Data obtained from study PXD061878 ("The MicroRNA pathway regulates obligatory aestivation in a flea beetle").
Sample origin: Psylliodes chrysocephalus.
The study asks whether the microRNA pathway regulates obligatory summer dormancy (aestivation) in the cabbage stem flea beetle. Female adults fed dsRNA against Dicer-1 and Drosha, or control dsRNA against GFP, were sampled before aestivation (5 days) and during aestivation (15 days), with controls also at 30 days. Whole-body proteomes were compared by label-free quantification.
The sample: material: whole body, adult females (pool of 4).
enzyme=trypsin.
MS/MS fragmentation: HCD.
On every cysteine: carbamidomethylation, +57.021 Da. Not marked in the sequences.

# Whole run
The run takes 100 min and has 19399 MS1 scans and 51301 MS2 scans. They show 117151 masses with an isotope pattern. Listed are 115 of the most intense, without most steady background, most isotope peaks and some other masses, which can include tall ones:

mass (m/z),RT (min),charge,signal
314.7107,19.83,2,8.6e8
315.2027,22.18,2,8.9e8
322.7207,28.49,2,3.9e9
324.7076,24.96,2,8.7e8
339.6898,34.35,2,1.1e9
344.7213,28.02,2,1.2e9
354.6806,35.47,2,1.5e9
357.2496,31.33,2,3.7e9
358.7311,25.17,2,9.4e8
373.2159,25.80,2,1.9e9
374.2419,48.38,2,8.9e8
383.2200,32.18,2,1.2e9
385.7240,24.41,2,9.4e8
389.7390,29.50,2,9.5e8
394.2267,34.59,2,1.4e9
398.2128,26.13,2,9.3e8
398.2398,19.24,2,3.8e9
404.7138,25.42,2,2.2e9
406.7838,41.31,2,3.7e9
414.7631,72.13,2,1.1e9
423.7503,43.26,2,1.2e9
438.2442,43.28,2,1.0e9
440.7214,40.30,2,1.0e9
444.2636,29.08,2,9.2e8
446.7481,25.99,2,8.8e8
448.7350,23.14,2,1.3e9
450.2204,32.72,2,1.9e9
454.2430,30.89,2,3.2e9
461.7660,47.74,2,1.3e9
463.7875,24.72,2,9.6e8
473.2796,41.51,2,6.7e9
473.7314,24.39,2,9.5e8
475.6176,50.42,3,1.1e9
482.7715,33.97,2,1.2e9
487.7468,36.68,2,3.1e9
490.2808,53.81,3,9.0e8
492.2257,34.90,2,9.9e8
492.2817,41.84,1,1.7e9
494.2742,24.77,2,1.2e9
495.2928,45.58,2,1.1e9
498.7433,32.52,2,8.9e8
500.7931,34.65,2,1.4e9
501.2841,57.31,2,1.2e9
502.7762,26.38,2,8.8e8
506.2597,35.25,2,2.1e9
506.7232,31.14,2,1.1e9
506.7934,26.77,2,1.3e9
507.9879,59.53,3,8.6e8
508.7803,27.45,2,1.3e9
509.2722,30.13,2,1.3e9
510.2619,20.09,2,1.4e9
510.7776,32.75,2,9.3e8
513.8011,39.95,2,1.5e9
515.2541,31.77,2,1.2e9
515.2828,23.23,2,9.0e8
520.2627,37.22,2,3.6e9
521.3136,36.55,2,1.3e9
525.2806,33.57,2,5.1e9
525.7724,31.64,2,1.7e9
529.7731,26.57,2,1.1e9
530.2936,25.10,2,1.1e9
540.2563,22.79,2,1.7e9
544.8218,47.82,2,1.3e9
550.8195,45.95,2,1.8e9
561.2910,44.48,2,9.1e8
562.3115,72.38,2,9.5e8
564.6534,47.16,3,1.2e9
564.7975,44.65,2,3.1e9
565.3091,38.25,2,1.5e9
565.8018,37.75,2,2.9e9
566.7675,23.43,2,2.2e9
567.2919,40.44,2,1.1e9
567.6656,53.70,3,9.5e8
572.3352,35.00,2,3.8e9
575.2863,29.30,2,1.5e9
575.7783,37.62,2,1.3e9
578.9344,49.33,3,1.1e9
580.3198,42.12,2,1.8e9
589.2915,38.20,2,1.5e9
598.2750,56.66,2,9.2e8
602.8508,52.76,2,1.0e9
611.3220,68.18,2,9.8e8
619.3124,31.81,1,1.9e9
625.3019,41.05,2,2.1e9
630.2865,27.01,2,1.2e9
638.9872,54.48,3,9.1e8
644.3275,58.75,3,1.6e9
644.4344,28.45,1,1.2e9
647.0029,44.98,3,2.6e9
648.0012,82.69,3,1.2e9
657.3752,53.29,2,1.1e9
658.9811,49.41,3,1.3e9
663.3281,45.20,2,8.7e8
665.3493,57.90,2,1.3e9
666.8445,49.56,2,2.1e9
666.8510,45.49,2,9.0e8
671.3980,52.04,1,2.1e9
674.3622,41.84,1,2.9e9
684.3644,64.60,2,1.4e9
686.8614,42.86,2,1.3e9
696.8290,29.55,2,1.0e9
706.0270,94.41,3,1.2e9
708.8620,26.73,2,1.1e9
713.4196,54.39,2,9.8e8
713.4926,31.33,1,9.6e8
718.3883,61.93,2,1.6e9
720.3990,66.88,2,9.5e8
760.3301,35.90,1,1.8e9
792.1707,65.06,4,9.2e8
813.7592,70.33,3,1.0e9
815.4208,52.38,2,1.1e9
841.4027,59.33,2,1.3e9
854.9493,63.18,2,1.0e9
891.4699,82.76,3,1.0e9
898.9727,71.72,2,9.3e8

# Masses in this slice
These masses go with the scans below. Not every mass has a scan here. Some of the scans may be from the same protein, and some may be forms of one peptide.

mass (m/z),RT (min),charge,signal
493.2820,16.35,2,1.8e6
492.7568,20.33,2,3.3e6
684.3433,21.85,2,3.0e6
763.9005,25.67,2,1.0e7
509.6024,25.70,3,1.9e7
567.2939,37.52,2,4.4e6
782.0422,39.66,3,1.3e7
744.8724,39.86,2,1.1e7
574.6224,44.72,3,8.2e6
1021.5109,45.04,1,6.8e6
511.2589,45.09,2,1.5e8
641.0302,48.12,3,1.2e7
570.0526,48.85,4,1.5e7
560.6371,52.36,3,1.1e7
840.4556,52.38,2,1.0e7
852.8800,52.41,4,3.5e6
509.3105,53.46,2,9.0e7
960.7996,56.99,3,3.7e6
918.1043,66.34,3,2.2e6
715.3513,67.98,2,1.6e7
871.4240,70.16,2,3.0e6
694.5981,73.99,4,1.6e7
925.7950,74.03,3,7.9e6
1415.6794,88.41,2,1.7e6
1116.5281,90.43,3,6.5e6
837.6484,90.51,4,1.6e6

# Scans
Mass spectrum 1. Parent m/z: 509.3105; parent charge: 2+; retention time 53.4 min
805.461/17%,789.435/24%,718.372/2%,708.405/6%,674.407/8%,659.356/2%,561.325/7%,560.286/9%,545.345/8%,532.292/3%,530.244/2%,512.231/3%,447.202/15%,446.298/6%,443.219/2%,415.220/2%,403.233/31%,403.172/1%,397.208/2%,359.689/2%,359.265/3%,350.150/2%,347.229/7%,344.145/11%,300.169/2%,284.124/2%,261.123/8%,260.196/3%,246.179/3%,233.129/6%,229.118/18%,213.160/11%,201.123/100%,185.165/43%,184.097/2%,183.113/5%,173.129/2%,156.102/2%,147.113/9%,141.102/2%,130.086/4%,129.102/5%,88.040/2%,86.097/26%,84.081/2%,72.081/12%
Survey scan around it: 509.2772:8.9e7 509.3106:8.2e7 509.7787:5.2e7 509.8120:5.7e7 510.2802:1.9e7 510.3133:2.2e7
Candidate sequences:
- VLPYWIVK - 0.99
From: Cysteine proteinase (PSYICH_LOCUS10992, A0A9P0D6J4)
Annotation: a2 at 185.17 | y6 2+ at 403.23 | imm L/I at 86.10 | y6 at 805.46 | PYW internal at 447.20 | imm V at 72.08 | b2 at 213.16 | LPYW internal at 560.29 | y1 at 147.11 | y4 at 545.35 | y5 at 708.41 | y1-H2O at 129.10 | y1-NH3 at 130.09 | y2 at 246.18 | y3 at 359.27 | b5 at 659.36 | imm K-NH3 at 84.08
Another precursor seems to contribute: DLDLDVSIK, 2+, precursor 509.28. Ions: b2 at 229.12 | y2 at 260.20 | b3 at 344.15 | y3 at 347.23 | y4 at 446.30 | y5 at 561.33 | y6 at 674.41 | y7 at 789.44

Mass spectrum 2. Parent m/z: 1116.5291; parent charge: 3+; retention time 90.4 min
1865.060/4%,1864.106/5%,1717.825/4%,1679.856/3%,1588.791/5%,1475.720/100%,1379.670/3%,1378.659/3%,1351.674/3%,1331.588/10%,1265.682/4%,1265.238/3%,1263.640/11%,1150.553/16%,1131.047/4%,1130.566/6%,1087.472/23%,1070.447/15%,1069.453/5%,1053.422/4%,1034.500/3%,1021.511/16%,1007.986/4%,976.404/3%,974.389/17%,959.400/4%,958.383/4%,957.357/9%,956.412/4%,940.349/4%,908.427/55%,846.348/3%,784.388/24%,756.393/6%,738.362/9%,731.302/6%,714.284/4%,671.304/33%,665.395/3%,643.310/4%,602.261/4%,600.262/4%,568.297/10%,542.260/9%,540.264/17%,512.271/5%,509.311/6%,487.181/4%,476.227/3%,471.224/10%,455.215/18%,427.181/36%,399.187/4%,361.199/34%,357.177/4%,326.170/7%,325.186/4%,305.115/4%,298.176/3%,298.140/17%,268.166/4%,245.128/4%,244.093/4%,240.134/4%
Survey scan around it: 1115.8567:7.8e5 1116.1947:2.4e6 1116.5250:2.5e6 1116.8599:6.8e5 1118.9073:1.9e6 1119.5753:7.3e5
Candidate sequences:
- MDLQNENEIPFPEAEIPDIELPTSFDWR isolated at M+2 - 0.99
From: Cysteine proteinase (PSYICH_LOCUS10992, A0A9P0D6J4)
Annotation: y12 at 1475.72 | y7 at 908.43 | PEAE internal at 427.18 | y2 at 361.20 | PFPEAE internal at 671.30 | b9 at 1087.47 | EIPD internal at 455.22 | PEA internal at 298.14 | PEAEI internal at 540.26 | b8 at 974.39 | y8 at 1021.51 | y9 at 1150.55 | b9-NH3 at 1070.45 | y10 at 1263.64 | b11 at 1331.59 | PDIEL internal at 568.30 | PFPE internal at 471.22 | PFPEA internal at 542.26 | y12 2+ at 738.36 | b8-NH3 at 957.36 | IPD internal at 326.17 | b6 at 731.30 | y13 at 1588.79 | b9-H2O at 1069.45 | y17 2+ at 1007.99 | PF internal at 245.13 | b5 at 602.26 | DLQ internal at 357.18 | NE internal at 244.09 | NENE internal at 487.18 | y3 at 476.23 | y11 iso1 at 1379.67 | y11 at 1378.66

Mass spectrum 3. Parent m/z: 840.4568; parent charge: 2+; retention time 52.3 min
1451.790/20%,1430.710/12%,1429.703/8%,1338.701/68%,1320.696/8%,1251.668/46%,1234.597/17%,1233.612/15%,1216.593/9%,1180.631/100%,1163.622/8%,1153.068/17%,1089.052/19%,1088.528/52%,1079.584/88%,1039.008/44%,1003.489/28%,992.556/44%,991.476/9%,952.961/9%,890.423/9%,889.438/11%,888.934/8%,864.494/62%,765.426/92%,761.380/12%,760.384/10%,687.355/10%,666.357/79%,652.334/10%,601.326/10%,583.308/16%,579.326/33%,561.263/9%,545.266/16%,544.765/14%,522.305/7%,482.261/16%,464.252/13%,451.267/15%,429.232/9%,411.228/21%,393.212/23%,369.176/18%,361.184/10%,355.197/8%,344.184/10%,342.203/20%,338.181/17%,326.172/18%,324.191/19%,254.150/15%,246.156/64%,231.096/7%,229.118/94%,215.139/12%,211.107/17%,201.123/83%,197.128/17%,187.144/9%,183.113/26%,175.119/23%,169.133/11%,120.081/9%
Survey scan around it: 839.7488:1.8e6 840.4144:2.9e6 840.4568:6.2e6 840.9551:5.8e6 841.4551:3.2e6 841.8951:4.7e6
Candidate sequences:
- EVLSATSQVVSGALYR - 0.90
From: Cysteine proteinase (PSYICH_LOCUS10992, A0A9P0D6J4)
Annotation: y11 at 1180.63 | b2 at 229.12 | y7 at 765.43 | y10 at 1079.58 | a2 at 201.12 | y6 at 666.36 | y13 at 1338.70 | y8 at 864.49 | y12 at 1251.67 | y9 at 992.56 | y5 at 579.33 | y1 at 175.12 | b4-H2O at 411.23 | y14 at 1451.79 | b3 at 342.20 | b3-H2O at 324.19 | b2-H2O at 211.11 | y2 at 338.18 | b5-H2O at 482.26 | b6-H2O at 583.31 | y3 at 451.27 | b4 at 429.23 | y13-H2O at 1320.70 | y4 at 522.31

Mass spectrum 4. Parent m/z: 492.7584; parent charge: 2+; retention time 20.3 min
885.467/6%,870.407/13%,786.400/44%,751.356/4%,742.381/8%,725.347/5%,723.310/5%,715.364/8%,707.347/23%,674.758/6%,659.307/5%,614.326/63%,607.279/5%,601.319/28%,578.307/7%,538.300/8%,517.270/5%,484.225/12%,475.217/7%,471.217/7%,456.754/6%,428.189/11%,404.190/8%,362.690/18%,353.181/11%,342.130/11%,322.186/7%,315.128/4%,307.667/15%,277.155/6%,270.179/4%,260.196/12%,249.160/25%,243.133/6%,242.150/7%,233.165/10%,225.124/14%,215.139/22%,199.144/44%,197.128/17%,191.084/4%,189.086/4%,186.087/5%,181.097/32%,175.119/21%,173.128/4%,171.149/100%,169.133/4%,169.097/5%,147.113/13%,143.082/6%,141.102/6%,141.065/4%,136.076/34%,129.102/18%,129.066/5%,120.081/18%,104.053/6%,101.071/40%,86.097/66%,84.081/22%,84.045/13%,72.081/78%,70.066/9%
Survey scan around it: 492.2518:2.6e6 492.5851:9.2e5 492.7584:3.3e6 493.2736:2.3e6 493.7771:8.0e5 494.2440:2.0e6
Candidate sequences:
- ELQPLNDR - 0.99
From: Carbonic anhydrase (PSYICH_LOCUS2228, A0A9P0CHH2)
Annotation: imm L/I at 86.10 | y5 at 614.33 | imm Q at 101.07 | a2 at 215.14 | y1 at 175.12 | y6-H2O 2+ at 362.69 | y5 2+ at 307.67 | b2-H2O at 225.12 | imm E-H2O at 84.05 | b3-H2O at 353.18 | imm P at 70.07 | y3 at 404.19 | y6 at 742.38 | b2 at 243.13 | y4 at 517.27
Another precursor seems to contribute: VVANPDELK, 2+, precursor 492.77. Ions: y1 at 147.11 | b2 at 199.14 | y2 at 260.20 | b3 at 270.18 | y5 at 601.32 | y6 at 715.36 | b7 at 725.35 | y7 at 786.40 | y8 at 885.47

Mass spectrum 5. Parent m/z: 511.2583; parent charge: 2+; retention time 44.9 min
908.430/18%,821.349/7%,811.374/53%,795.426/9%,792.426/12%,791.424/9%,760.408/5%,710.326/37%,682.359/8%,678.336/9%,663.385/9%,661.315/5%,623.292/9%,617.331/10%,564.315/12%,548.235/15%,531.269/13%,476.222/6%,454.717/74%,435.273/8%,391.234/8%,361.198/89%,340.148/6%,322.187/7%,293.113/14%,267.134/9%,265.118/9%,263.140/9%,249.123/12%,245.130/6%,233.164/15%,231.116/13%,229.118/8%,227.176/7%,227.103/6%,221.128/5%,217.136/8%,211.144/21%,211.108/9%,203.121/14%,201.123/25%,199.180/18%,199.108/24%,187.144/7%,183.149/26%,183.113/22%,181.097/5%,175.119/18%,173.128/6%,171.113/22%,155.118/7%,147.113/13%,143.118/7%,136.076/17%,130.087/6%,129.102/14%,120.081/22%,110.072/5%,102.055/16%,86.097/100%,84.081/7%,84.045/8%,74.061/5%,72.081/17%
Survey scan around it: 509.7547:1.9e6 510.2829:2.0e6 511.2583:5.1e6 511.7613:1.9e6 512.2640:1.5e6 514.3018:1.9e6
Candidate sequences:
- LPTSFDWR - 0.99
From: Cysteine proteinase (PSYICH_LOCUS10992, A0A9P0D6J4)
Annotation: imm L/I at 86.10 | y2 at 361.20 | y7 2+ at 454.72 | y6 at 811.37 | y5 at 710.33 | a2 at 183.15 | PT internal at 199.11 | imm F at 120.08 | PT-CO internal at 171.11 | b2 at 211.14 | y7 at 908.43 | y1 at 175.12 | PTSFD internal at 548.24 | y4 at 623.29 | y3 at 476.22 | b6 at 661.32 | imm T at 74.06 | PT-H2O internal at 181.10

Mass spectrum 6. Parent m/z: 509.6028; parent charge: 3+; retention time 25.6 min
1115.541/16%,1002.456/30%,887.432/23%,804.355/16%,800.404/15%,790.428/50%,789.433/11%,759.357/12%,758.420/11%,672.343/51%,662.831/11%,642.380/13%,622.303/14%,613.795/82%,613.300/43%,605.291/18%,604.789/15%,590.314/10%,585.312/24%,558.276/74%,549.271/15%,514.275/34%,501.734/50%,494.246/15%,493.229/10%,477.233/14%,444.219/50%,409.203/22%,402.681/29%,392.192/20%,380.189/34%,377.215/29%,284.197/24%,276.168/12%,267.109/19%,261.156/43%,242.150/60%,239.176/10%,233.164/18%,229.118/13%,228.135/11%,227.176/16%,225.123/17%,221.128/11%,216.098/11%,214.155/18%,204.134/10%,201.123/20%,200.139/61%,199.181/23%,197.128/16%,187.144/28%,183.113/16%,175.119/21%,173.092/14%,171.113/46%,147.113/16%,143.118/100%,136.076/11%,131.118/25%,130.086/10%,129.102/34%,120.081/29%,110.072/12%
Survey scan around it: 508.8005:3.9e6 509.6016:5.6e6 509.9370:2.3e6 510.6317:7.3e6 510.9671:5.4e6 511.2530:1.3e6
Candidate sequences:
- GLLQLDSQSAHTTR - 0.99
From: Cysteine proteinase (PSYICH_LOCUS10992, A0A9P0D6J4)
Annotation: a2 at 143.12 | y11-NH3 2+ at 613.80 | y10 2+ at 558.28 | LQ internal at 242.15 | y6 at 672.34 | y8 2+ at 444.22 | y9 2+ at 501.73 | b2 at 171.11 | y11-H2O 2+ at 613.30 | y4 at 514.28 | y9 at 1002.46 | y3 at 377.22 | y5 at 585.31 | b3 at 284.20 | y8 at 887.43 | LL-CO internal at 199.18 | y1 at 175.12 | LD-CO internal at 201.12 | y7-NH3 2+ at 392.19 | LQ-CO internal at 214.16 | LL internal at 227.18 | y10 at 1115.54 | y10-H2O 2+ at 549.27 | y7 at 800.40 | y11 2+ at 622.30 | LD internal at 229.12 | imm H at 110.07 | y2 at 276.17 | SQ internal at 216.10

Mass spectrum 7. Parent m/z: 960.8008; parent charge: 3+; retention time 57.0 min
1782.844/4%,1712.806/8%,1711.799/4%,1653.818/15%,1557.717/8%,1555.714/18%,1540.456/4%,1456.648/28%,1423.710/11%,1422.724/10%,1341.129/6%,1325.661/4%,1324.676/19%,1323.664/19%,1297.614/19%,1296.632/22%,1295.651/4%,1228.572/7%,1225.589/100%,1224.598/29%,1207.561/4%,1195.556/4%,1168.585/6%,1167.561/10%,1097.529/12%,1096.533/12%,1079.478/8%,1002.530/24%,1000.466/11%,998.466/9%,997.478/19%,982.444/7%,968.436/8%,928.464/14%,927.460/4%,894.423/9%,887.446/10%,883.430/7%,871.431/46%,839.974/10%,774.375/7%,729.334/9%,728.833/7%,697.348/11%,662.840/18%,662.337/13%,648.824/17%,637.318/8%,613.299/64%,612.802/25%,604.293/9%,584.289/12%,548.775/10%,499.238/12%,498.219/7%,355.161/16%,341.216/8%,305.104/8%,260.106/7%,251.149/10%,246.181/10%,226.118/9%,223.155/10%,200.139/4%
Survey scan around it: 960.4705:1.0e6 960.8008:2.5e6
Candidate sequences:
- KAPDGDIWNVAGVVCAPQEPHFDEVK isolated at M+2 - 0.99
From: Cysteine proteinase (PSYICH_LOCUS10992, A0A9P0D6J4)
Annotation: y10 at 1225.59 | y10 2+ at 613.30 | y7 at 871.43 | b12 at 1224.60 | y12 at 1456.65 | b12 2+ at 612.80 | y11 at 1296.63 | b13 iso1 at 1324.68 | b13 at 1323.66 | b9 at 997.48 | b13 2+ iso1 at 662.84 | y13 at 1555.71 | y11 2+ at 648.82 | PQE internal at 355.16 | b16 at 1653.82 | b13 2+ at 662.34 | b9 2+ at 499.24 | b10 iso1 at 1097.53 | b11 2+ at 584.29 | b10 at 1096.53 | b7 at 697.35 | y8 at 1000.47 | b14 at 1422.72 | b10 2+ at 548.78 | b11 at 1167.56 | y2 at 246.18 | b12-NH3 2+ at 604.29 | b5-H2O 2+ at 226.12 | y12 2+ iso1 at 729.33 | y18 2+ at 998.47 | y5 at 637.32 | y15 iso1 at 1712.81 | PDGDI internal at 498.22 | y6 at 774.38 | y12 2+ at 728.83 | b8 at 883.43 | y8-H2O at 982.44 | VC internal at 260.11 | b12-NH3 at 1207.56 | b2 at 200.14 | y16 at 1782.84 | y15 at 1711.80

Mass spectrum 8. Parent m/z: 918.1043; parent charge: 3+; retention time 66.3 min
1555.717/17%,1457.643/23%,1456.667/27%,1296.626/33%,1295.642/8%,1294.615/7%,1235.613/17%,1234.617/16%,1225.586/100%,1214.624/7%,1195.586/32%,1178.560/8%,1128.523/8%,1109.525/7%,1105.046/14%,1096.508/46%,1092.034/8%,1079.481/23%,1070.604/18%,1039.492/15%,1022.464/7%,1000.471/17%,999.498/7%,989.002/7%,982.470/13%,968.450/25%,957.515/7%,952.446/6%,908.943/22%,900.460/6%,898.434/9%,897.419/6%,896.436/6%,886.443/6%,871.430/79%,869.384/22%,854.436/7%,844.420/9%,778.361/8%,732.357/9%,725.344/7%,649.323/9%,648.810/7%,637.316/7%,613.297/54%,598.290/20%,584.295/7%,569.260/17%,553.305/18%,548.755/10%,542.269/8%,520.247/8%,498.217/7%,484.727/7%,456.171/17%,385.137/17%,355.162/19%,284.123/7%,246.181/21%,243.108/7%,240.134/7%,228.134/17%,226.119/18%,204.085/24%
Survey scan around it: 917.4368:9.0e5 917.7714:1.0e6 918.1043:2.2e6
Candidate sequences:
- APDGDIWNVAGVVCAPQEPHFDEVK isolated at M+2 - 0.80
- PADGDIWNVAGVVCAPQEPHFDEVK isolated at M+2 - 0.15
From: Cysteine proteinase (PSYICH_LOCUS10992, A0A9P0D6J4), if the peptide is right
Annotation (best match): y10 at 1225.59 | y7 at 871.43 | y10 2+ at 613.30 | b11 at 1096.51 | y11 at 1296.63 | b12 at 1195.59 | y12 at 1456.67 | b9 at 968.45 | b11-NH3 at 1079.48 | b8 at 869.38 | y2 at 246.18 | PQE internal at 355.16 | PQ internal at 226.12 | b5 at 456.17 | b6 at 569.26 | y13 at 1555.72 | y8 at 1000.47 | VAG internal at 228.13 | PDGD internal at 385.14 | b10 at 1039.49 | y8-H2O at 982.47 | y13 2+ at 778.36 | y9 at 1128.52 | b12-NH3 at 1178.56 | y11 2+ at 648.81 | y5 at 637.32 | b3 at 284.12 | b10-NH3 at 1022.46 | PDGDI internal at 498.22

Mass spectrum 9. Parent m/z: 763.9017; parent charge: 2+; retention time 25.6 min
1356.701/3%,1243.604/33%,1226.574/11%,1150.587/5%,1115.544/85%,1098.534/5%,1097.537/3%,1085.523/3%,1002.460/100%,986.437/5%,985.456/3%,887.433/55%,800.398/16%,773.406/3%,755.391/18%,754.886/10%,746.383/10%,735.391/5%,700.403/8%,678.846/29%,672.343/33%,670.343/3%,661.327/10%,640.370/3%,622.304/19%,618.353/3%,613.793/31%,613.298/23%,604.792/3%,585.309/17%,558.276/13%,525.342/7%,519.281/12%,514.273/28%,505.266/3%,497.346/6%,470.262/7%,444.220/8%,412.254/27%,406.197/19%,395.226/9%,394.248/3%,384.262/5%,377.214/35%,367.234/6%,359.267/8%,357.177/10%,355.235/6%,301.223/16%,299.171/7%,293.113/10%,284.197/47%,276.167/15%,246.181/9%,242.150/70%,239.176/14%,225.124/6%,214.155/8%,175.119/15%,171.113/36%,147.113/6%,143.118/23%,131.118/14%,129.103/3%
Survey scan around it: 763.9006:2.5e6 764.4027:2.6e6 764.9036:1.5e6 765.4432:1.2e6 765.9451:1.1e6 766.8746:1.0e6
Same neutral mass as scan 6, in a different charge state and at about the same time. Recurring here: scan 6's y6, y7, y8, y8 2+, y9, y10, y10 2+ and y11 2+.
Candidate sequences:
- GLLQLDSQSAHTTR - 0.99
From: Cysteine proteinase (PSYICH_LOCUS10992, A0A9P0D6J4)
Annotation: y9 at 1002.46 | y10 at 1115.54 | LQ internal at 242.15 | y8 at 887.43 | b3 at 284.20 | b2 at 171.11 | y3 at 377.21 | y11 at 1243.60 | y6 at 672.34 | y11-NH3 2+ at 613.79 | y12 2+ at 678.85 | y4 at 514.27 | b4 at 412.25 | a2 at 143.12 | y11-H2O 2+ at 613.30 | y11 2+ at 622.30 | precursor-NH3 2+ at 755.39 | y5 at 585.31 | y7 at 800.40 | y1 at 175.12 | y2 at 276.17 | y10 2+ at 558.28 | y11-NH3 at 1226.57 | QLD internal at 357.18 | b4-NH3 at 395.23 | LQ-CO internal at 214.16 | y8 2+ at 444.22 | b5 at 525.34 | LQLD internal at 470.26 | a5 at 497.35 | LLQ internal at 355.24 | b11 at 1150.59 | a4 at 384.26 | y13 2+ at 735.39 | y10-H2O at 1097.54 | b4-H2O at 394.25 | b6 at 640.37

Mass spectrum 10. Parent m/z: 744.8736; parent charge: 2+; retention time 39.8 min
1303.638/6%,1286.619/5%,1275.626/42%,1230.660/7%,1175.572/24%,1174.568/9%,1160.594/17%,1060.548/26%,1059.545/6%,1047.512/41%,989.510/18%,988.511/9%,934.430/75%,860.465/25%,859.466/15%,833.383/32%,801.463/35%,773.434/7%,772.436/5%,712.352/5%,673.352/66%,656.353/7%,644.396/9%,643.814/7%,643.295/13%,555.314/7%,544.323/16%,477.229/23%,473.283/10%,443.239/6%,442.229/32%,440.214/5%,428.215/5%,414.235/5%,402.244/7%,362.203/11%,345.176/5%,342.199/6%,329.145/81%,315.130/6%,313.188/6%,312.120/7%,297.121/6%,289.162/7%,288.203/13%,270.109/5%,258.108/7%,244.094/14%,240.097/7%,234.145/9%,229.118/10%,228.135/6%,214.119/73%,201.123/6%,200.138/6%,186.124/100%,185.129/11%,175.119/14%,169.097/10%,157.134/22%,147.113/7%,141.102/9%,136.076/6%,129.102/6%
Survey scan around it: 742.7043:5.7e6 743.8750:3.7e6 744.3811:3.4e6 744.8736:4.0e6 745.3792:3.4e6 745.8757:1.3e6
Candidate sequences:
- NVDLLTCPVDQSK - 0.99
From: Cysteine proteinase (PSYICH_LOCUS10992, A0A9P0D6J4)
Annotation: a2 at 186.12 | b3 at 329.15 | y8 at 934.43 | b2 at 214.12 | y6 at 673.35 | y11 at 1275.63 | y9 at 1047.51 | y7 at 833.38 | b4 at 442.23 | y4 at 477.23 | y10 at 1160.59 | DQ internal at 244.09 | y3 at 362.20 | DL internal at 229.12 | y2 at 234.15 | b5 at 555.31 | y1 at 147.11 | b3-NH3 at 312.12 | y1-H2O at 129.10 | DLL internal at 342.20 | DL-CO internal at 201.12 | y3-NH3 at 345.18 | PVDQ internal at 440.21 | a4 at 414.24

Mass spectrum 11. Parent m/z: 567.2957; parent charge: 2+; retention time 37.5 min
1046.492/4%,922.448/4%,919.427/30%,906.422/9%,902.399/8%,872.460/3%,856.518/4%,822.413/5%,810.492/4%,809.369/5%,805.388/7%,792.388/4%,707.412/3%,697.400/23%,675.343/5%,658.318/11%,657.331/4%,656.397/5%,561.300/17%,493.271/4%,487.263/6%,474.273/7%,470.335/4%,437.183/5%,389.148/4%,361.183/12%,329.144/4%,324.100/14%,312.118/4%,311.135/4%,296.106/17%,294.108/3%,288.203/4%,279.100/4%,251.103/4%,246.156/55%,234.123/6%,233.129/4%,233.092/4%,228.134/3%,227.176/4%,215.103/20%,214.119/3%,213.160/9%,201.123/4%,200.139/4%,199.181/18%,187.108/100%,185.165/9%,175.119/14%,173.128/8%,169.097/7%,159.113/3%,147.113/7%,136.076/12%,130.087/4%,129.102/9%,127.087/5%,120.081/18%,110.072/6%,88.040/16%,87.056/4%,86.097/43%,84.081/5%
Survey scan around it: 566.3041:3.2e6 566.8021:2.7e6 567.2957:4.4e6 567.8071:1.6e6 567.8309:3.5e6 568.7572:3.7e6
Candidate sequences: unidentified

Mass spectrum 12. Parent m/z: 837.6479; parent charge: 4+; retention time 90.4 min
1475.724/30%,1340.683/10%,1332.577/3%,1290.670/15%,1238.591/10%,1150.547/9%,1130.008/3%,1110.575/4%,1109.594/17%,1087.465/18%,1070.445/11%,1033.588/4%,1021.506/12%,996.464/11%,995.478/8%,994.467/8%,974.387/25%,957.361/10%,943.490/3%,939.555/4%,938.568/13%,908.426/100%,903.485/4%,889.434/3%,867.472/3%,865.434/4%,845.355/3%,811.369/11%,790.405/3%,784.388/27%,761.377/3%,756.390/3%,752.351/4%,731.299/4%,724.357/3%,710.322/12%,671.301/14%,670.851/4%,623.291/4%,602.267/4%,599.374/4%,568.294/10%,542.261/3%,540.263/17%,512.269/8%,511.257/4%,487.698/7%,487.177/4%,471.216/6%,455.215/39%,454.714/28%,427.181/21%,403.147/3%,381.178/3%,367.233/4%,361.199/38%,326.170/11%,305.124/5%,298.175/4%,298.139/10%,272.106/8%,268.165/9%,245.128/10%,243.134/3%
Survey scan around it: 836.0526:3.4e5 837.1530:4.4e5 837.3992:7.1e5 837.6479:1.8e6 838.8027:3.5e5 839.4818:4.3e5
Candidate sequences:
- MDLQNENEIPFPEAEIPDIELPTSFDWR isolated at M+2 - 0.90
From: Cysteine proteinase (PSYICH_LOCUS10992, A0A9P0D6J4)
Annotation: y7 at 908.43 | EIPD internal at 455.22 | y2 at 361.20 | y12 at 1475.72 | y7 2+ at 454.71 | b8 at 974.39 | PEAE internal at 427.18 | b9 at 1087.47 | PEAEI internal at 540.26 | PFPEAE internal at 671.30 | y8 at 1021.51 | y5 at 710.32 | y6 at 811.37 | b9-NH3 at 1070.45 | IPD internal at 326.17 | b8-NH3 at 957.36 | PF internal at 245.13 | PEA internal at 298.14 | PDIEL internal at 568.29 | y9 at 1150.55 | DLQN internal at 471.22 | y4 at 623.29 | b6 at 731.30 | NENE internal at 487.18 | y8 2+ at 511.26 | EI internal at 243.13 | PFPEA internal at 542.26

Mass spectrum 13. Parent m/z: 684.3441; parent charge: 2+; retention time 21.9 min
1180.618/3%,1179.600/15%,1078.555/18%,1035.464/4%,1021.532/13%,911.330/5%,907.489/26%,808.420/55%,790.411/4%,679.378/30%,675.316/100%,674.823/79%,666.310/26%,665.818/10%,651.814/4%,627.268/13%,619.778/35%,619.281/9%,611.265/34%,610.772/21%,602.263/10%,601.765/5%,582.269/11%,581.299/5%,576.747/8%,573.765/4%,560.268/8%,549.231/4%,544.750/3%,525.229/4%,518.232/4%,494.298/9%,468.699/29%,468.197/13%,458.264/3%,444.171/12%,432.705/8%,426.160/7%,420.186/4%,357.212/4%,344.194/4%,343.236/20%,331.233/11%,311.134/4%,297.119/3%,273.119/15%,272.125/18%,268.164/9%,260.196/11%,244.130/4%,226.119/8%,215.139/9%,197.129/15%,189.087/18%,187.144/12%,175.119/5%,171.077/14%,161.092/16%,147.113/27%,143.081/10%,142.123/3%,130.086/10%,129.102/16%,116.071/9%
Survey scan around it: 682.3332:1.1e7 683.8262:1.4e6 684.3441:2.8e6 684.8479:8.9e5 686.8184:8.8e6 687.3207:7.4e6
Candidate sequences:
- STTGNVEGQYAIK - 0.99
From: Cysteine proteinase (PSYICH_LOCUS10992, A0A9P0D6J4)
Annotation: y7 at 808.42 | y6 at 679.38 | y1 at 147.11 | y8 at 907.49 | y10 at 1078.56 | b2 at 189.09 | b3-H2O at 272.13 | a2 at 161.09 | y1-H2O at 129.10 | y11 at 1179.60 | TGN internal at 273.12 | b2-H2O at 171.08 | y9 at 1021.53 | b5-NH3 at 444.17 | y2 at 260.20 | y3 at 331.23 | y1-NH3 at 130.09 | y4 at 494.30 | b6 at 560.27 | y11-H2O 2+ at 581.30 | GQYA internal at 420.19 | y7-H2O at 790.41

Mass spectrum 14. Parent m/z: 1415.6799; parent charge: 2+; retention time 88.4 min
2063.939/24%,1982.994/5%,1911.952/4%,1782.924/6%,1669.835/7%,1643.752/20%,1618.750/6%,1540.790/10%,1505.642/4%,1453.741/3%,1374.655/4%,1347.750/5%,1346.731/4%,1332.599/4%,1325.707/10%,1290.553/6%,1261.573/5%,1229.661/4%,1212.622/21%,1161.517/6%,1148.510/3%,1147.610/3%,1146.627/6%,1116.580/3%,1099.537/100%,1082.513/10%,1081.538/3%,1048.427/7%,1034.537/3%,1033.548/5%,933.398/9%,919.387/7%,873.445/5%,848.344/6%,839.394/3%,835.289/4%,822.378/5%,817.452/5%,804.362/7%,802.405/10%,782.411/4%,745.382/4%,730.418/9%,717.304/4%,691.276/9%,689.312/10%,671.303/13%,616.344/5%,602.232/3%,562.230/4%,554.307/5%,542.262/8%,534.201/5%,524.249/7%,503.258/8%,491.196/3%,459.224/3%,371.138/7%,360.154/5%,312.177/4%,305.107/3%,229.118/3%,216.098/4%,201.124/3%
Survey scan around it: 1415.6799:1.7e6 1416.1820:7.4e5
Candidate sequences:
- DLEPDFMAELESQIIPEQELNQNK - 0.99
From: Cysteine proteinase (PSYICH_LOCUS10992, A0A9P0D6J4)
Annotation: y9 at 1099.54 | y10 at 1212.62 | y13 at 1540.79 | y9-NH3 at 1082.51 | a6 at 689.31 | y11 at 1325.71 | PDFMAE internal at 691.28 | y4 at 503.26 | y14 at 1669.84 | b8 at 919.39 | b9 at 1048.43 | b14 at 1618.75 | y15 at 1782.92 | b10 at 1161.52 | b11 at 1290.55 | b7 at 848.34 | PDF internal at 360.15 | y17 at 1982.99 | y5 at 616.34 | y7 at 873.45 | PDFMA internal at 562.23 | y16 at 1911.95 | SQ internal at 216.10 | y6 at 745.38 | b13 at 1505.64 | b6 at 717.30 | PDFM internal at 491.20 | y12 at 1453.74 | b2 at 229.12 | y9-H2O at 1081.54 | a2 at 201.12

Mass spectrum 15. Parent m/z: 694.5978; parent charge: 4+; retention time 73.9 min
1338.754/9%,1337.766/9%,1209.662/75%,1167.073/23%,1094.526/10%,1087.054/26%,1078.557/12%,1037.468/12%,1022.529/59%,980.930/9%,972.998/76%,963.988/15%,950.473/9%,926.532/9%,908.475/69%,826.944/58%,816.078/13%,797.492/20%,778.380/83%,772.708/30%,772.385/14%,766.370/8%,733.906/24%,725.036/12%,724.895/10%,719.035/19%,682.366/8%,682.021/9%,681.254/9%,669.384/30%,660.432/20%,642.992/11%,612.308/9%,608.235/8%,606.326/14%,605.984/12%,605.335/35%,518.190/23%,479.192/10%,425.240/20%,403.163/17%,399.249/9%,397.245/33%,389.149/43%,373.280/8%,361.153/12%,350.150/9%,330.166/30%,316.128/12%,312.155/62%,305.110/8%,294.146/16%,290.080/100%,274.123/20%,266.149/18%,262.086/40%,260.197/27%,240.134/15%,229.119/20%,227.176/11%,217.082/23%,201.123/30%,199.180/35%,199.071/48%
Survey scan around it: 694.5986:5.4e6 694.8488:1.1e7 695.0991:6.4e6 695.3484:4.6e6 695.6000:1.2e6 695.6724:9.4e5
Candidate sequences:
- ESLICEVEYWEKPWEHSSLIIK - 0.99
From: Cysteine proteinase (PSYICH_LOCUS10992, A0A9P0D6J4)
Annotation: CE internal at 290.08 | y18 3+ at 778.38 | y15 2+ at 973.00 | y10 at 1209.66 | y14 2+ at 908.48 | b3-H2O at 312.16 | y16 2+ at 1022.53 | y13 2+ at 826.94 | b2-H2O at 199.07 | CEV internal at 389.15 | CE-CO internal at 262.09 | y10 2+ at 605.34 | LI-CO internal at 199.18 | b3 at 330.17 | y11 2+ at 669.38 | SL internal at 201.12 | y2 at 260.20 | y17 2+ at 1087.05 | y12 2+ at 733.91 | y18 2+ at 1167.07 | CEVE internal at 518.19 | b2 at 217.08 | IC internal at 274.12 | y6 at 660.43 | EV internal at 229.12 | b4-H2O at 425.24 | y7 at 797.49 | ICE internal at 403.16 | y15-H2O 2+ at 963.99 | y19 3+ at 816.08 | y17 3+ at 725.04 | y14 3+ at 605.98 | WE internal at 316.13 | LI internal at 227.18 | y12-H2O 2+ at 724.90 | EYW internal at 479.19 | YW internal at 350.15 | y8 at 926.53 | y16 3+ at 682.02 | y7 2+ at 399.25 | y19 4+ at 612.31 | y11 at 1337.77 | y3 at 373.28 | EYWE internal at 608.24

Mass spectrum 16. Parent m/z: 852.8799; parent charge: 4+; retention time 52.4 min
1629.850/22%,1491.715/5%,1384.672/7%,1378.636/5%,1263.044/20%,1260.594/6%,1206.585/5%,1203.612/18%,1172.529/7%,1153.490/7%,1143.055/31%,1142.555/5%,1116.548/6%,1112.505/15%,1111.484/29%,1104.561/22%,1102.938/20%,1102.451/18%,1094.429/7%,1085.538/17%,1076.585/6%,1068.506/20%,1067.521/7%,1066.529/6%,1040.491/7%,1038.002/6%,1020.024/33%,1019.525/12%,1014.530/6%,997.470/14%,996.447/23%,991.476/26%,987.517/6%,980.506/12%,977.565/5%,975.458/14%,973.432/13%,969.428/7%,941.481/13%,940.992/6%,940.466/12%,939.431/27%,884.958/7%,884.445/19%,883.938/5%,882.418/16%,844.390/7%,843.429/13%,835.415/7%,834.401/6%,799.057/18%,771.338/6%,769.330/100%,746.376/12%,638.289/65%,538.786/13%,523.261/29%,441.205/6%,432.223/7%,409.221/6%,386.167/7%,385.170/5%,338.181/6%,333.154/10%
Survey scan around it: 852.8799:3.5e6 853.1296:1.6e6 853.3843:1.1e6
Candidate sequences:
- LKEFSEQELVDCDKLDEGCN[+0.9840]GGLMDNAYR isolated at M+2 - 0.90
From: Cysteine proteinase (PSYICH_LOCUS10992, A0A9P0D6J4)
Annotation: y6 at 769.33 | y5 at 638.29 | y10 at 1111.48 | y4 at 523.26 | y8 at 939.43 | b8 at 991.48 | y9 at 996.45 | b9 at 1104.56 | b22 2+ at 1263.04 | b18 2+ at 1068.51 | y19 2+ at 1102.45 | b10 at 1203.61 | y7 at 882.42 | b16 2+ at 975.46 | y3 at 409.22 | y2 at 338.18 | y6 2+ at 385.17

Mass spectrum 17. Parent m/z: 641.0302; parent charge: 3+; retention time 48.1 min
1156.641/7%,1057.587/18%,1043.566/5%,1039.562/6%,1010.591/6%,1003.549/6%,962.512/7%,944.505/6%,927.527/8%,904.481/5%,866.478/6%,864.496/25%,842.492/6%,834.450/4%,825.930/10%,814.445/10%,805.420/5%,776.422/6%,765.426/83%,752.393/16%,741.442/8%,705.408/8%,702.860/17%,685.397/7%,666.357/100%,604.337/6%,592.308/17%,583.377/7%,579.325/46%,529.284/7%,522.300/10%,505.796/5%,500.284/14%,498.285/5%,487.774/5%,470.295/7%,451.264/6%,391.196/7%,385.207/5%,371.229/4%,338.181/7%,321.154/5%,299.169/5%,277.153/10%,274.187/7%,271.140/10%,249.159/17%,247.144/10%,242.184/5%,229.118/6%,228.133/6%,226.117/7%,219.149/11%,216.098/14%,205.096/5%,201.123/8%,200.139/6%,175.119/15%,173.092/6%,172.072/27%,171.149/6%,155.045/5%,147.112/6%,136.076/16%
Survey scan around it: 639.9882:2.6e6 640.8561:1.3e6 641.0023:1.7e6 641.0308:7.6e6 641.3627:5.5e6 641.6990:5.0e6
Compared with scan 3, the neutral mass is about 241.17 Da heavier. Recurring here: that scan's y1, y2, y3, y4, y5, y6, y7 and y8. Shifted by that mass: scan 3's b2 to 470.30 (b4 here), b3 to 583.38 (b5 here).
Candidate sequences:
- IKEVLSATSQVVSGALYR - 0.99
From: Cysteine proteinase (PSYICH_LOCUS10992, A0A9P0D6J4)
Annotation: y6 at 666.36 | y7 at 765.43 | y5 at 579.33 | y8 at 864.50 | b10 at 1057.59 | LY-CO internal at 249.16 | imm Y at 136.08 | y1 at 175.12 | SQ internal at 216.10 | LY internal at 277.15 | y4 at 522.30 | b7 at 741.44 | LS internal at 201.12 | y2 at 338.18 | b5 at 583.38 | b4 at 470.30 | b10 2+ at 529.28 | b11 at 1156.64 | b8 at 842.49 | QV internal at 228.13 | b10-H2O at 1039.56 | QV-CO internal at 200.14 | y3 at 451.26 | EV internal at 229.12 | AT internal at 173.09 | y2-NH3 at 321.15 | y17 2+ at 904.48 | b2 at 242.18 | y9-H2O 2+ at 487.77 | b3 at 371.23

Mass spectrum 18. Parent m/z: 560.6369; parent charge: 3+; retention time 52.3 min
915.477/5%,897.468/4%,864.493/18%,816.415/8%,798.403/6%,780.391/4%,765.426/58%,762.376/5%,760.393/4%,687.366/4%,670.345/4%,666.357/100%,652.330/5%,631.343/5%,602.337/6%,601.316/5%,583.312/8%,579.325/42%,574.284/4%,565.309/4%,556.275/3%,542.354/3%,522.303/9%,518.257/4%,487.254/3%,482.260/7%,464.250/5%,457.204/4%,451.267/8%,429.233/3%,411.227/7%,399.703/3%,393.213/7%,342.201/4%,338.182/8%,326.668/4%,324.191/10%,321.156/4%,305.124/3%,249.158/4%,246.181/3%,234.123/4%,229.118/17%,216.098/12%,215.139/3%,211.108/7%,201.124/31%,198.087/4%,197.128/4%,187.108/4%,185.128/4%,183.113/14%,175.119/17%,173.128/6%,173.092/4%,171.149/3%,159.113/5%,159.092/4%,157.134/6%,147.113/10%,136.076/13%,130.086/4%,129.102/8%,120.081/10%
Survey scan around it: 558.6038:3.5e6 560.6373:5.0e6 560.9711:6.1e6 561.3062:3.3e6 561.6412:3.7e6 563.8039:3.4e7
Same neutral mass as scan 3, at another charge and at about the same time. Recurring here: scan 3's y1, y2, y3, y4, y5, y6, y7 and y8.
Candidate sequences:
- EVLSATSQVVSGALYR - 0.99
From: Cysteine proteinase (PSYICH_LOCUS10992, A0A9P0D6J4)
Annotation: y6 at 666.36 | y7 at 765.43 | y5 at 579.33 | a2 at 201.12 | y8 at 864.49 | b2 at 229.12 | y1 at 175.12 | imm Y at 136.08 | SQ internal at 216.10 | b3-H2O at 324.19 | y4 at 522.30 | b8 at 816.42 | y3 at 451.27 | y2 at 338.18 | b6-H2O at 583.31 | b2-H2O at 211.11 | b5-H2O at 482.26 | b4-H2O at 411.23 | b8-H2O at 798.40 | AL-CO internal at 157.13 | VS-CO internal at 159.11 | b9 at 915.48 | b6 at 601.32 | y2-NH3 at 321.16 | b7-H2O at 670.35 | b9-H2O at 897.47 | AL internal at 185.13 | VS internal at 187.11 | SQ-H2O internal at 198.09 | b3 at 342.20 | AT internal at 173.09 | b4 at 429.23

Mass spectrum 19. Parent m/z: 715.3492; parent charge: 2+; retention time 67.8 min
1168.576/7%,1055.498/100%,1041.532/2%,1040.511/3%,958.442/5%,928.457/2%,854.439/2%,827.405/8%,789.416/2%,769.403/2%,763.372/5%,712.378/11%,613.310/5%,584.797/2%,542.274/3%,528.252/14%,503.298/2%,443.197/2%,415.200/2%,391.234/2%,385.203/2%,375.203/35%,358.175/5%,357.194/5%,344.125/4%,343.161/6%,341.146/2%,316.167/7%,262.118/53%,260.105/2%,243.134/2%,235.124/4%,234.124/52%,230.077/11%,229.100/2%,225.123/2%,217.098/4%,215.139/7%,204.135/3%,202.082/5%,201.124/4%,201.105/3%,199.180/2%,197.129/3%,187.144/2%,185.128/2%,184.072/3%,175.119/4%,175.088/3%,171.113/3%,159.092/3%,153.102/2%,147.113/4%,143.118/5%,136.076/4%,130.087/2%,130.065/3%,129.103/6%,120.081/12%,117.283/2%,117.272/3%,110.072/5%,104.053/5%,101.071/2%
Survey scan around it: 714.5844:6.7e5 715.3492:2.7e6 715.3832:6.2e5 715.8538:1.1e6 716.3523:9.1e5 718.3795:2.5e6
Candidate sequences:
- NFIPMDVAGFYR - 0.99
From: Carbonic anhydrase (PSYICH_LOCUS2228, A0A9P0CHH2)
Annotation: y9 at 1055.50 | b2 at 262.12 | a2 at 234.12 | b3 at 375.20 | y9 2+ at 528.25 | imm F at 120.08 | y6 at 712.38 | y7 at 827.41 | y10 at 1168.58 | DVAG internal at 343.16 | b3-H2O at 357.19 | y8 at 958.44 | y5 at 613.31 | b3-NH3 at 358.18 | VA-CO internal at 143.12 | imm M at 104.05 | y1 at 175.12 | PMD internal at 344.13 | imm Y at 136.08 | y4 at 542.27 | PM-CO internal at 201.11 | VA internal at 171.11 | y10 2+ at 584.80 | PM internal at 229.10 | PMDV internal at 443.20

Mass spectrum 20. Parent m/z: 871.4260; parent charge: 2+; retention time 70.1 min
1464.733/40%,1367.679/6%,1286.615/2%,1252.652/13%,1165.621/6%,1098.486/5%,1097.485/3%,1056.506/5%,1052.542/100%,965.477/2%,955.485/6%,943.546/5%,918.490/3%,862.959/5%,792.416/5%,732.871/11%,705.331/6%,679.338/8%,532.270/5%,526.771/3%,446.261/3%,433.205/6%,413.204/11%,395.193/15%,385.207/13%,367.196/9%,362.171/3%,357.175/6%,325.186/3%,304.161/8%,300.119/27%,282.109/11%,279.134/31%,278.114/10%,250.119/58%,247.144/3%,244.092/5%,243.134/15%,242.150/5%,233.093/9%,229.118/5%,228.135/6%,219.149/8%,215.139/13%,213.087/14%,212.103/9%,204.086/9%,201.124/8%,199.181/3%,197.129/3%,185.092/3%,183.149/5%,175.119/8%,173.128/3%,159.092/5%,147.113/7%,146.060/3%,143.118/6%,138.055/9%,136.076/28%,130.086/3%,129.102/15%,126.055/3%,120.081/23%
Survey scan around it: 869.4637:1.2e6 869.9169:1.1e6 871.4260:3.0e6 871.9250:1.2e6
Candidate sequences:
- NYPDSLPYLFVEER - 0.99
From: Myosin-IB (PSYICH_LOCUS792, A0A9P0CFX6)
Annotation: y8 at 1052.54 | a2 at 250.12 | y12 at 1464.73 | imm Y at 136.08 | PDS internal at 300.12 | imm F at 120.08 | PD internal at 213.09 | y10 at 1252.65 | y12 2+ at 732.87 | PDSL internal at 413.20 | PDS-H2O internal at 282.11 | b2 at 278.11 | y5 at 679.34 | FV-CO internal at 219.15 | SL internal at 201.12 | y1 at 175.12 | y2 at 304.16 | y3 at 433.21 | y9 at 1165.62 | y7 at 955.49 | y11 at 1367.68 | VE internal at 229.12 | y4 at 532.27 | y6 at 792.42 | FV internal at 247.14 | y8 2+ at 526.77 | SL-CO internal at 173.13 | PD-CO internal at 185.09

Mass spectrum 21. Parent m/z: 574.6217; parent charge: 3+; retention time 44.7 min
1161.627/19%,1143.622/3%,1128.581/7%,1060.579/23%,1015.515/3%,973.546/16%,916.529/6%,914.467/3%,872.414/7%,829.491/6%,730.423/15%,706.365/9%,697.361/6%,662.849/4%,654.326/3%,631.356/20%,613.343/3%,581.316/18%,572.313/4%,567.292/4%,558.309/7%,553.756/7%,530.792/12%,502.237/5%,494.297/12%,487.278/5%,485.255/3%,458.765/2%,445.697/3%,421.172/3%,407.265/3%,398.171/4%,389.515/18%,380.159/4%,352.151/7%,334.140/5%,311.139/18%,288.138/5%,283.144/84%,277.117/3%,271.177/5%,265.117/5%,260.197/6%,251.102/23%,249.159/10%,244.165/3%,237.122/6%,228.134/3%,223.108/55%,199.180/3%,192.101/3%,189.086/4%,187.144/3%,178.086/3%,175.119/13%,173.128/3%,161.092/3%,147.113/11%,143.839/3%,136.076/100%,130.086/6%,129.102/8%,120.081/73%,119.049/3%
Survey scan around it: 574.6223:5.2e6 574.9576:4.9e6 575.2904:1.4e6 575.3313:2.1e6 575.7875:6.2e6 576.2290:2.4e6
Candidate sequences:
- FYSYTSGSVVHSFLK - 0.99
From: Cysteine proteinase (PSYICH_LOCUS10992, A0A9P0D6J4)
Annotation: imm Y at 136.08 | a2 at 283.14 | imm F at 120.08 | YS-CO internal at 223.11 | y10 at 1060.58 | YS internal at 251.10 | y5 at 631.36 | y11 at 1161.63 | y11 2+ at 581.32 | b2 at 311.14 | y9 at 973.55 | y6 at 730.42 | y4 at 494.30 | y10 2+ at 530.79 | y1 at 147.11 | y13 2+ at 706.37 | y1-H2O at 129.10 | SYT internal at 352.15 | y2 at 260.20 | y1-NH3 at 130.09 | y8 at 916.53 | y13-H2O 2+ at 697.36 | y7 at 829.49 | YT-CO internal at 237.12 | SYT-H2O internal at 334.14 | YT internal at 265.12 | y9 2+ at 487.28 | y11-H2O 2+ at 572.31 | b3-H2O at 380.16 | y12 2+ at 662.85 | b3 at 398.17 | TS internal at 189.09 | y11-H2O at 1143.62 | y3 at 407.27 | TS-CO internal at 161.09 | y5-H2O at 613.34 | y8 2+ at 458.77

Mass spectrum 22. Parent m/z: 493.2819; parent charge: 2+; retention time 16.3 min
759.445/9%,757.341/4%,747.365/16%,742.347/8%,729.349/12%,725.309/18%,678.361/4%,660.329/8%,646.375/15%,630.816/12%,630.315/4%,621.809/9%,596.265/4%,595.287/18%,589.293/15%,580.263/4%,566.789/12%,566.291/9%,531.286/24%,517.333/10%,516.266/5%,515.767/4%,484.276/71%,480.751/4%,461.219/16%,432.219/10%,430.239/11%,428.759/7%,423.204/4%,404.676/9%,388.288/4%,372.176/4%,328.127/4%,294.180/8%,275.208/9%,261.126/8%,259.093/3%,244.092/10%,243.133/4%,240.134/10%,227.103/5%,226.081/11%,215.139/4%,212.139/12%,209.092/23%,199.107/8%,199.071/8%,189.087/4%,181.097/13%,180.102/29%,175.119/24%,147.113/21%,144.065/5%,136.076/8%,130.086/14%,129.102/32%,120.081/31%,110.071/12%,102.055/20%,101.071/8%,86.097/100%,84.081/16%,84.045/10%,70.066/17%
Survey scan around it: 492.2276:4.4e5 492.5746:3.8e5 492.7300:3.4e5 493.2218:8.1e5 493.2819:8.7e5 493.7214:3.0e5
Candidate sequences:
- EPIEELKK - 0.99
From: Cysteine proteinase (PSYICH_LOCUS10992, A0A9P0D6J4)
Annotation: imm L/I at 86.10 | precursor-H2O 2+ at 484.28 | y1-H2O at 129.10 | b2-H2O at 209.09 | y1 at 147.11 | a1 at 102.06 | imm P at 70.07 | imm K-NH3 at 84.08 | y5 at 646.38 | y1-NH3 at 130.09 | imm E-H2O at 84.05 | y4 at 517.33 | y2 at 275.21 | a2 at 199.11 | y7 2+ at 428.76 | b2 at 227.10 | IEE internal at 372.18 | b5-H2O at 580.26 | y3 at 388.29

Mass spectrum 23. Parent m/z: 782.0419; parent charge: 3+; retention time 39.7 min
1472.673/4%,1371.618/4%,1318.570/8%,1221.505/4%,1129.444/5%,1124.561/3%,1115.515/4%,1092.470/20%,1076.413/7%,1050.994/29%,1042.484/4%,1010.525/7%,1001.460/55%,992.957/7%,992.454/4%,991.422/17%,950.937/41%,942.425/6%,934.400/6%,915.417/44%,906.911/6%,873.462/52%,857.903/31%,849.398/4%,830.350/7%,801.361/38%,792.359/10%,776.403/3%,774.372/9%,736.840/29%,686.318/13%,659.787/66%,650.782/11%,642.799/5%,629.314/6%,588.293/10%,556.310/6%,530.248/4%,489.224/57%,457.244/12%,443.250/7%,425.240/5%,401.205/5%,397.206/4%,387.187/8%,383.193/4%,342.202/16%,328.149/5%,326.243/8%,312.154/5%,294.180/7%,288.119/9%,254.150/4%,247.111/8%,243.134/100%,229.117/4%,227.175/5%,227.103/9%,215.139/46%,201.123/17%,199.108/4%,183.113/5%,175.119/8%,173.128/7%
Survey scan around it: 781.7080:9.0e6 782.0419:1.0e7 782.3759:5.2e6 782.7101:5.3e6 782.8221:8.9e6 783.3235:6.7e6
Candidate sequences:
- LEVTADIETSCNHPCTGGIIR isolated at M+1 - 0.99
From: Cysteine proteinase (PSYICH_LOCUS10992, A0A9P0D6J4)
Annotation: b2 at 243.13 | y18 2+ at 1001.46 | y8 at 873.46 | a2 at 215.14 | y16 2+ at 915.42 | y17 2+ at 950.94 | y14 2+ at 801.36 | y15 2+ at 857.90 | y19 2+ at 1050.99 | y13 2+ at 736.84 | VT internal at 201.12 | b3 at 342.20 | y12 2+ at 686.32 | y14-H2O 2+ at 792.36 | TAD internal at 288.12 | VTAD internal at 387.19 | y1 at 175.12 | y9 at 1010.53 | b4 at 443.25 | y18-H2O 2+ iso1 at 992.96 | VT-CO internal at 173.13 | b17-H2O 2+ at 934.40 | b6 at 629.31 | y17-NH3 2+ at 942.43 | y16-NH3 2+ at 906.91 | b4-H2O at 425.24 | VT-H2O internal at 183.11 | II internal at 227.18 | y11 2+ at 642.80 | EVTA internal at 401.21 | y13 at 1472.67 | y19-NH3 2+ at 1042.48 | y18-H2O 2+ at 992.45 | y12 at 1371.62 | EV internal at 229.12 | y15-NH3 2+ at 849.40 | y20 2+ at 1115.52 | y10 at 1124.56 | y7 at 776.40

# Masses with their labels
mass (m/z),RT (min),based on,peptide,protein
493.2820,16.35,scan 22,EPIEELKK,Cysteine proteinase (A0A9P0D6J4)
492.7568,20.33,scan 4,ELQPLNDR,Carbonic anhydrase (A0A9P0CHH2)
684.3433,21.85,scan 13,STTGNVEGQYAIK,Cysteine proteinase (A0A9P0D6J4)
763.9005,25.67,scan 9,GLLQLDSQSAHTTR,Cysteine proteinase (A0A9P0D6J4)
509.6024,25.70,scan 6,GLLQLDSQSAHTTR,Cysteine proteinase (A0A9P0D6J4)
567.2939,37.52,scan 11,unassigned,-
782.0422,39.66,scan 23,LEVTADIETSCNHPCTGGIIR isolated at M+1,Cysteine proteinase (A0A9P0D6J4)
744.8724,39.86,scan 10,NVDLLTCPVDQSK,Cysteine proteinase (A0A9P0D6J4)
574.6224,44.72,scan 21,FYSYTSGSVVHSFLK,Cysteine proteinase (A0A9P0D6J4)
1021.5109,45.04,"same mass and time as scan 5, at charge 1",LPTSFDWR,Cysteine proteinase (A0A9P0D6J4)
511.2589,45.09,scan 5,LPTSFDWR,Cysteine proteinase (A0A9P0D6J4)
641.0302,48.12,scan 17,IKEVLSATSQVVSGALYR,Cysteine proteinase (A0A9P0D6J4)
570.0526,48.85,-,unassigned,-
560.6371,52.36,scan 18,EVLSATSQVVSGALYR,Cysteine proteinase (A0A9P0D6J4)
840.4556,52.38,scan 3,EVLSATSQVVSGALYR,Cysteine proteinase (A0A9P0D6J4)
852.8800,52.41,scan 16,LKEFSEQELVDCDKLDEGCN[+0.9840]GGLMDNAYR isolated at M+2,Cysteine proteinase (A0A9P0D6J4)
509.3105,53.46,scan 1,VLPYWIVK,Cysteine proteinase (A0A9P0D6J4)
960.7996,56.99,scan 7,KAPDGDIWNVAGVVCAPQEPHFDEVK isolated at M+2,Cysteine proteinase (A0A9P0D6J4)
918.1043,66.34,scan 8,APDGDIWNVAGVVCAPQEPHFDEVK isolated at M+2 (uncertain),"Cysteine proteinase (A0A9P0D6J4), if the peptide is right"
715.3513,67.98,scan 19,NFIPMDVAGFYR,Carbonic anhydrase (A0A9P0CHH2)
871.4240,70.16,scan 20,NYPDSLPYLFVEER,Myosin-IB (A0A9P0CFX6)
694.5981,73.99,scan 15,ESLICEVEYWEKPWEHSSLIIK,Cysteine proteinase (A0A9P0D6J4)
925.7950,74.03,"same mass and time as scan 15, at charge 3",ESLICEVEYWEKPWEHSSLIIK,Cysteine proteinase (A0A9P0D6J4)
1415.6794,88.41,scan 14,DLEPDFMAELESQIIPEQELNQNK,Cysteine proteinase (A0A9P0D6J4)
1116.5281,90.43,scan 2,MDLQNENEIPFPEAEIPDIELPTSFDWR isolated at M+2,Cysteine proteinase (A0A9P0D6J4)
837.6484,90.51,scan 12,MDLQNENEIPFPEAEIPDIELPTSFDWR isolated at M+2,Cysteine proteinase (A0A9P0D6J4)

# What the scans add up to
- Scans 1, 2, 3, 5, 6, 7, 9, 10, 12, 13, 14, 15, 16, 17, 18, 21, 22 and 23: 15 peptides of Cysteine proteinase (PSYICH_LOCUS10992, A0A9P0D6J4). These scans cover residues 49-63, 67-87, 94-119, 128-135, 219-253, 278-301, 525-538, 541-558, 700-727, 748-760, 764-792 and 898-905 of its 939 residues. Scan 8 may belong here too.
- Scans 4 and 19: 2 peptides of Carbonic anhydrase (PSYICH_LOCUS2228, A0A9P0CHH2). These scans cover residues 191-202 and 252-259 of its 297 residues.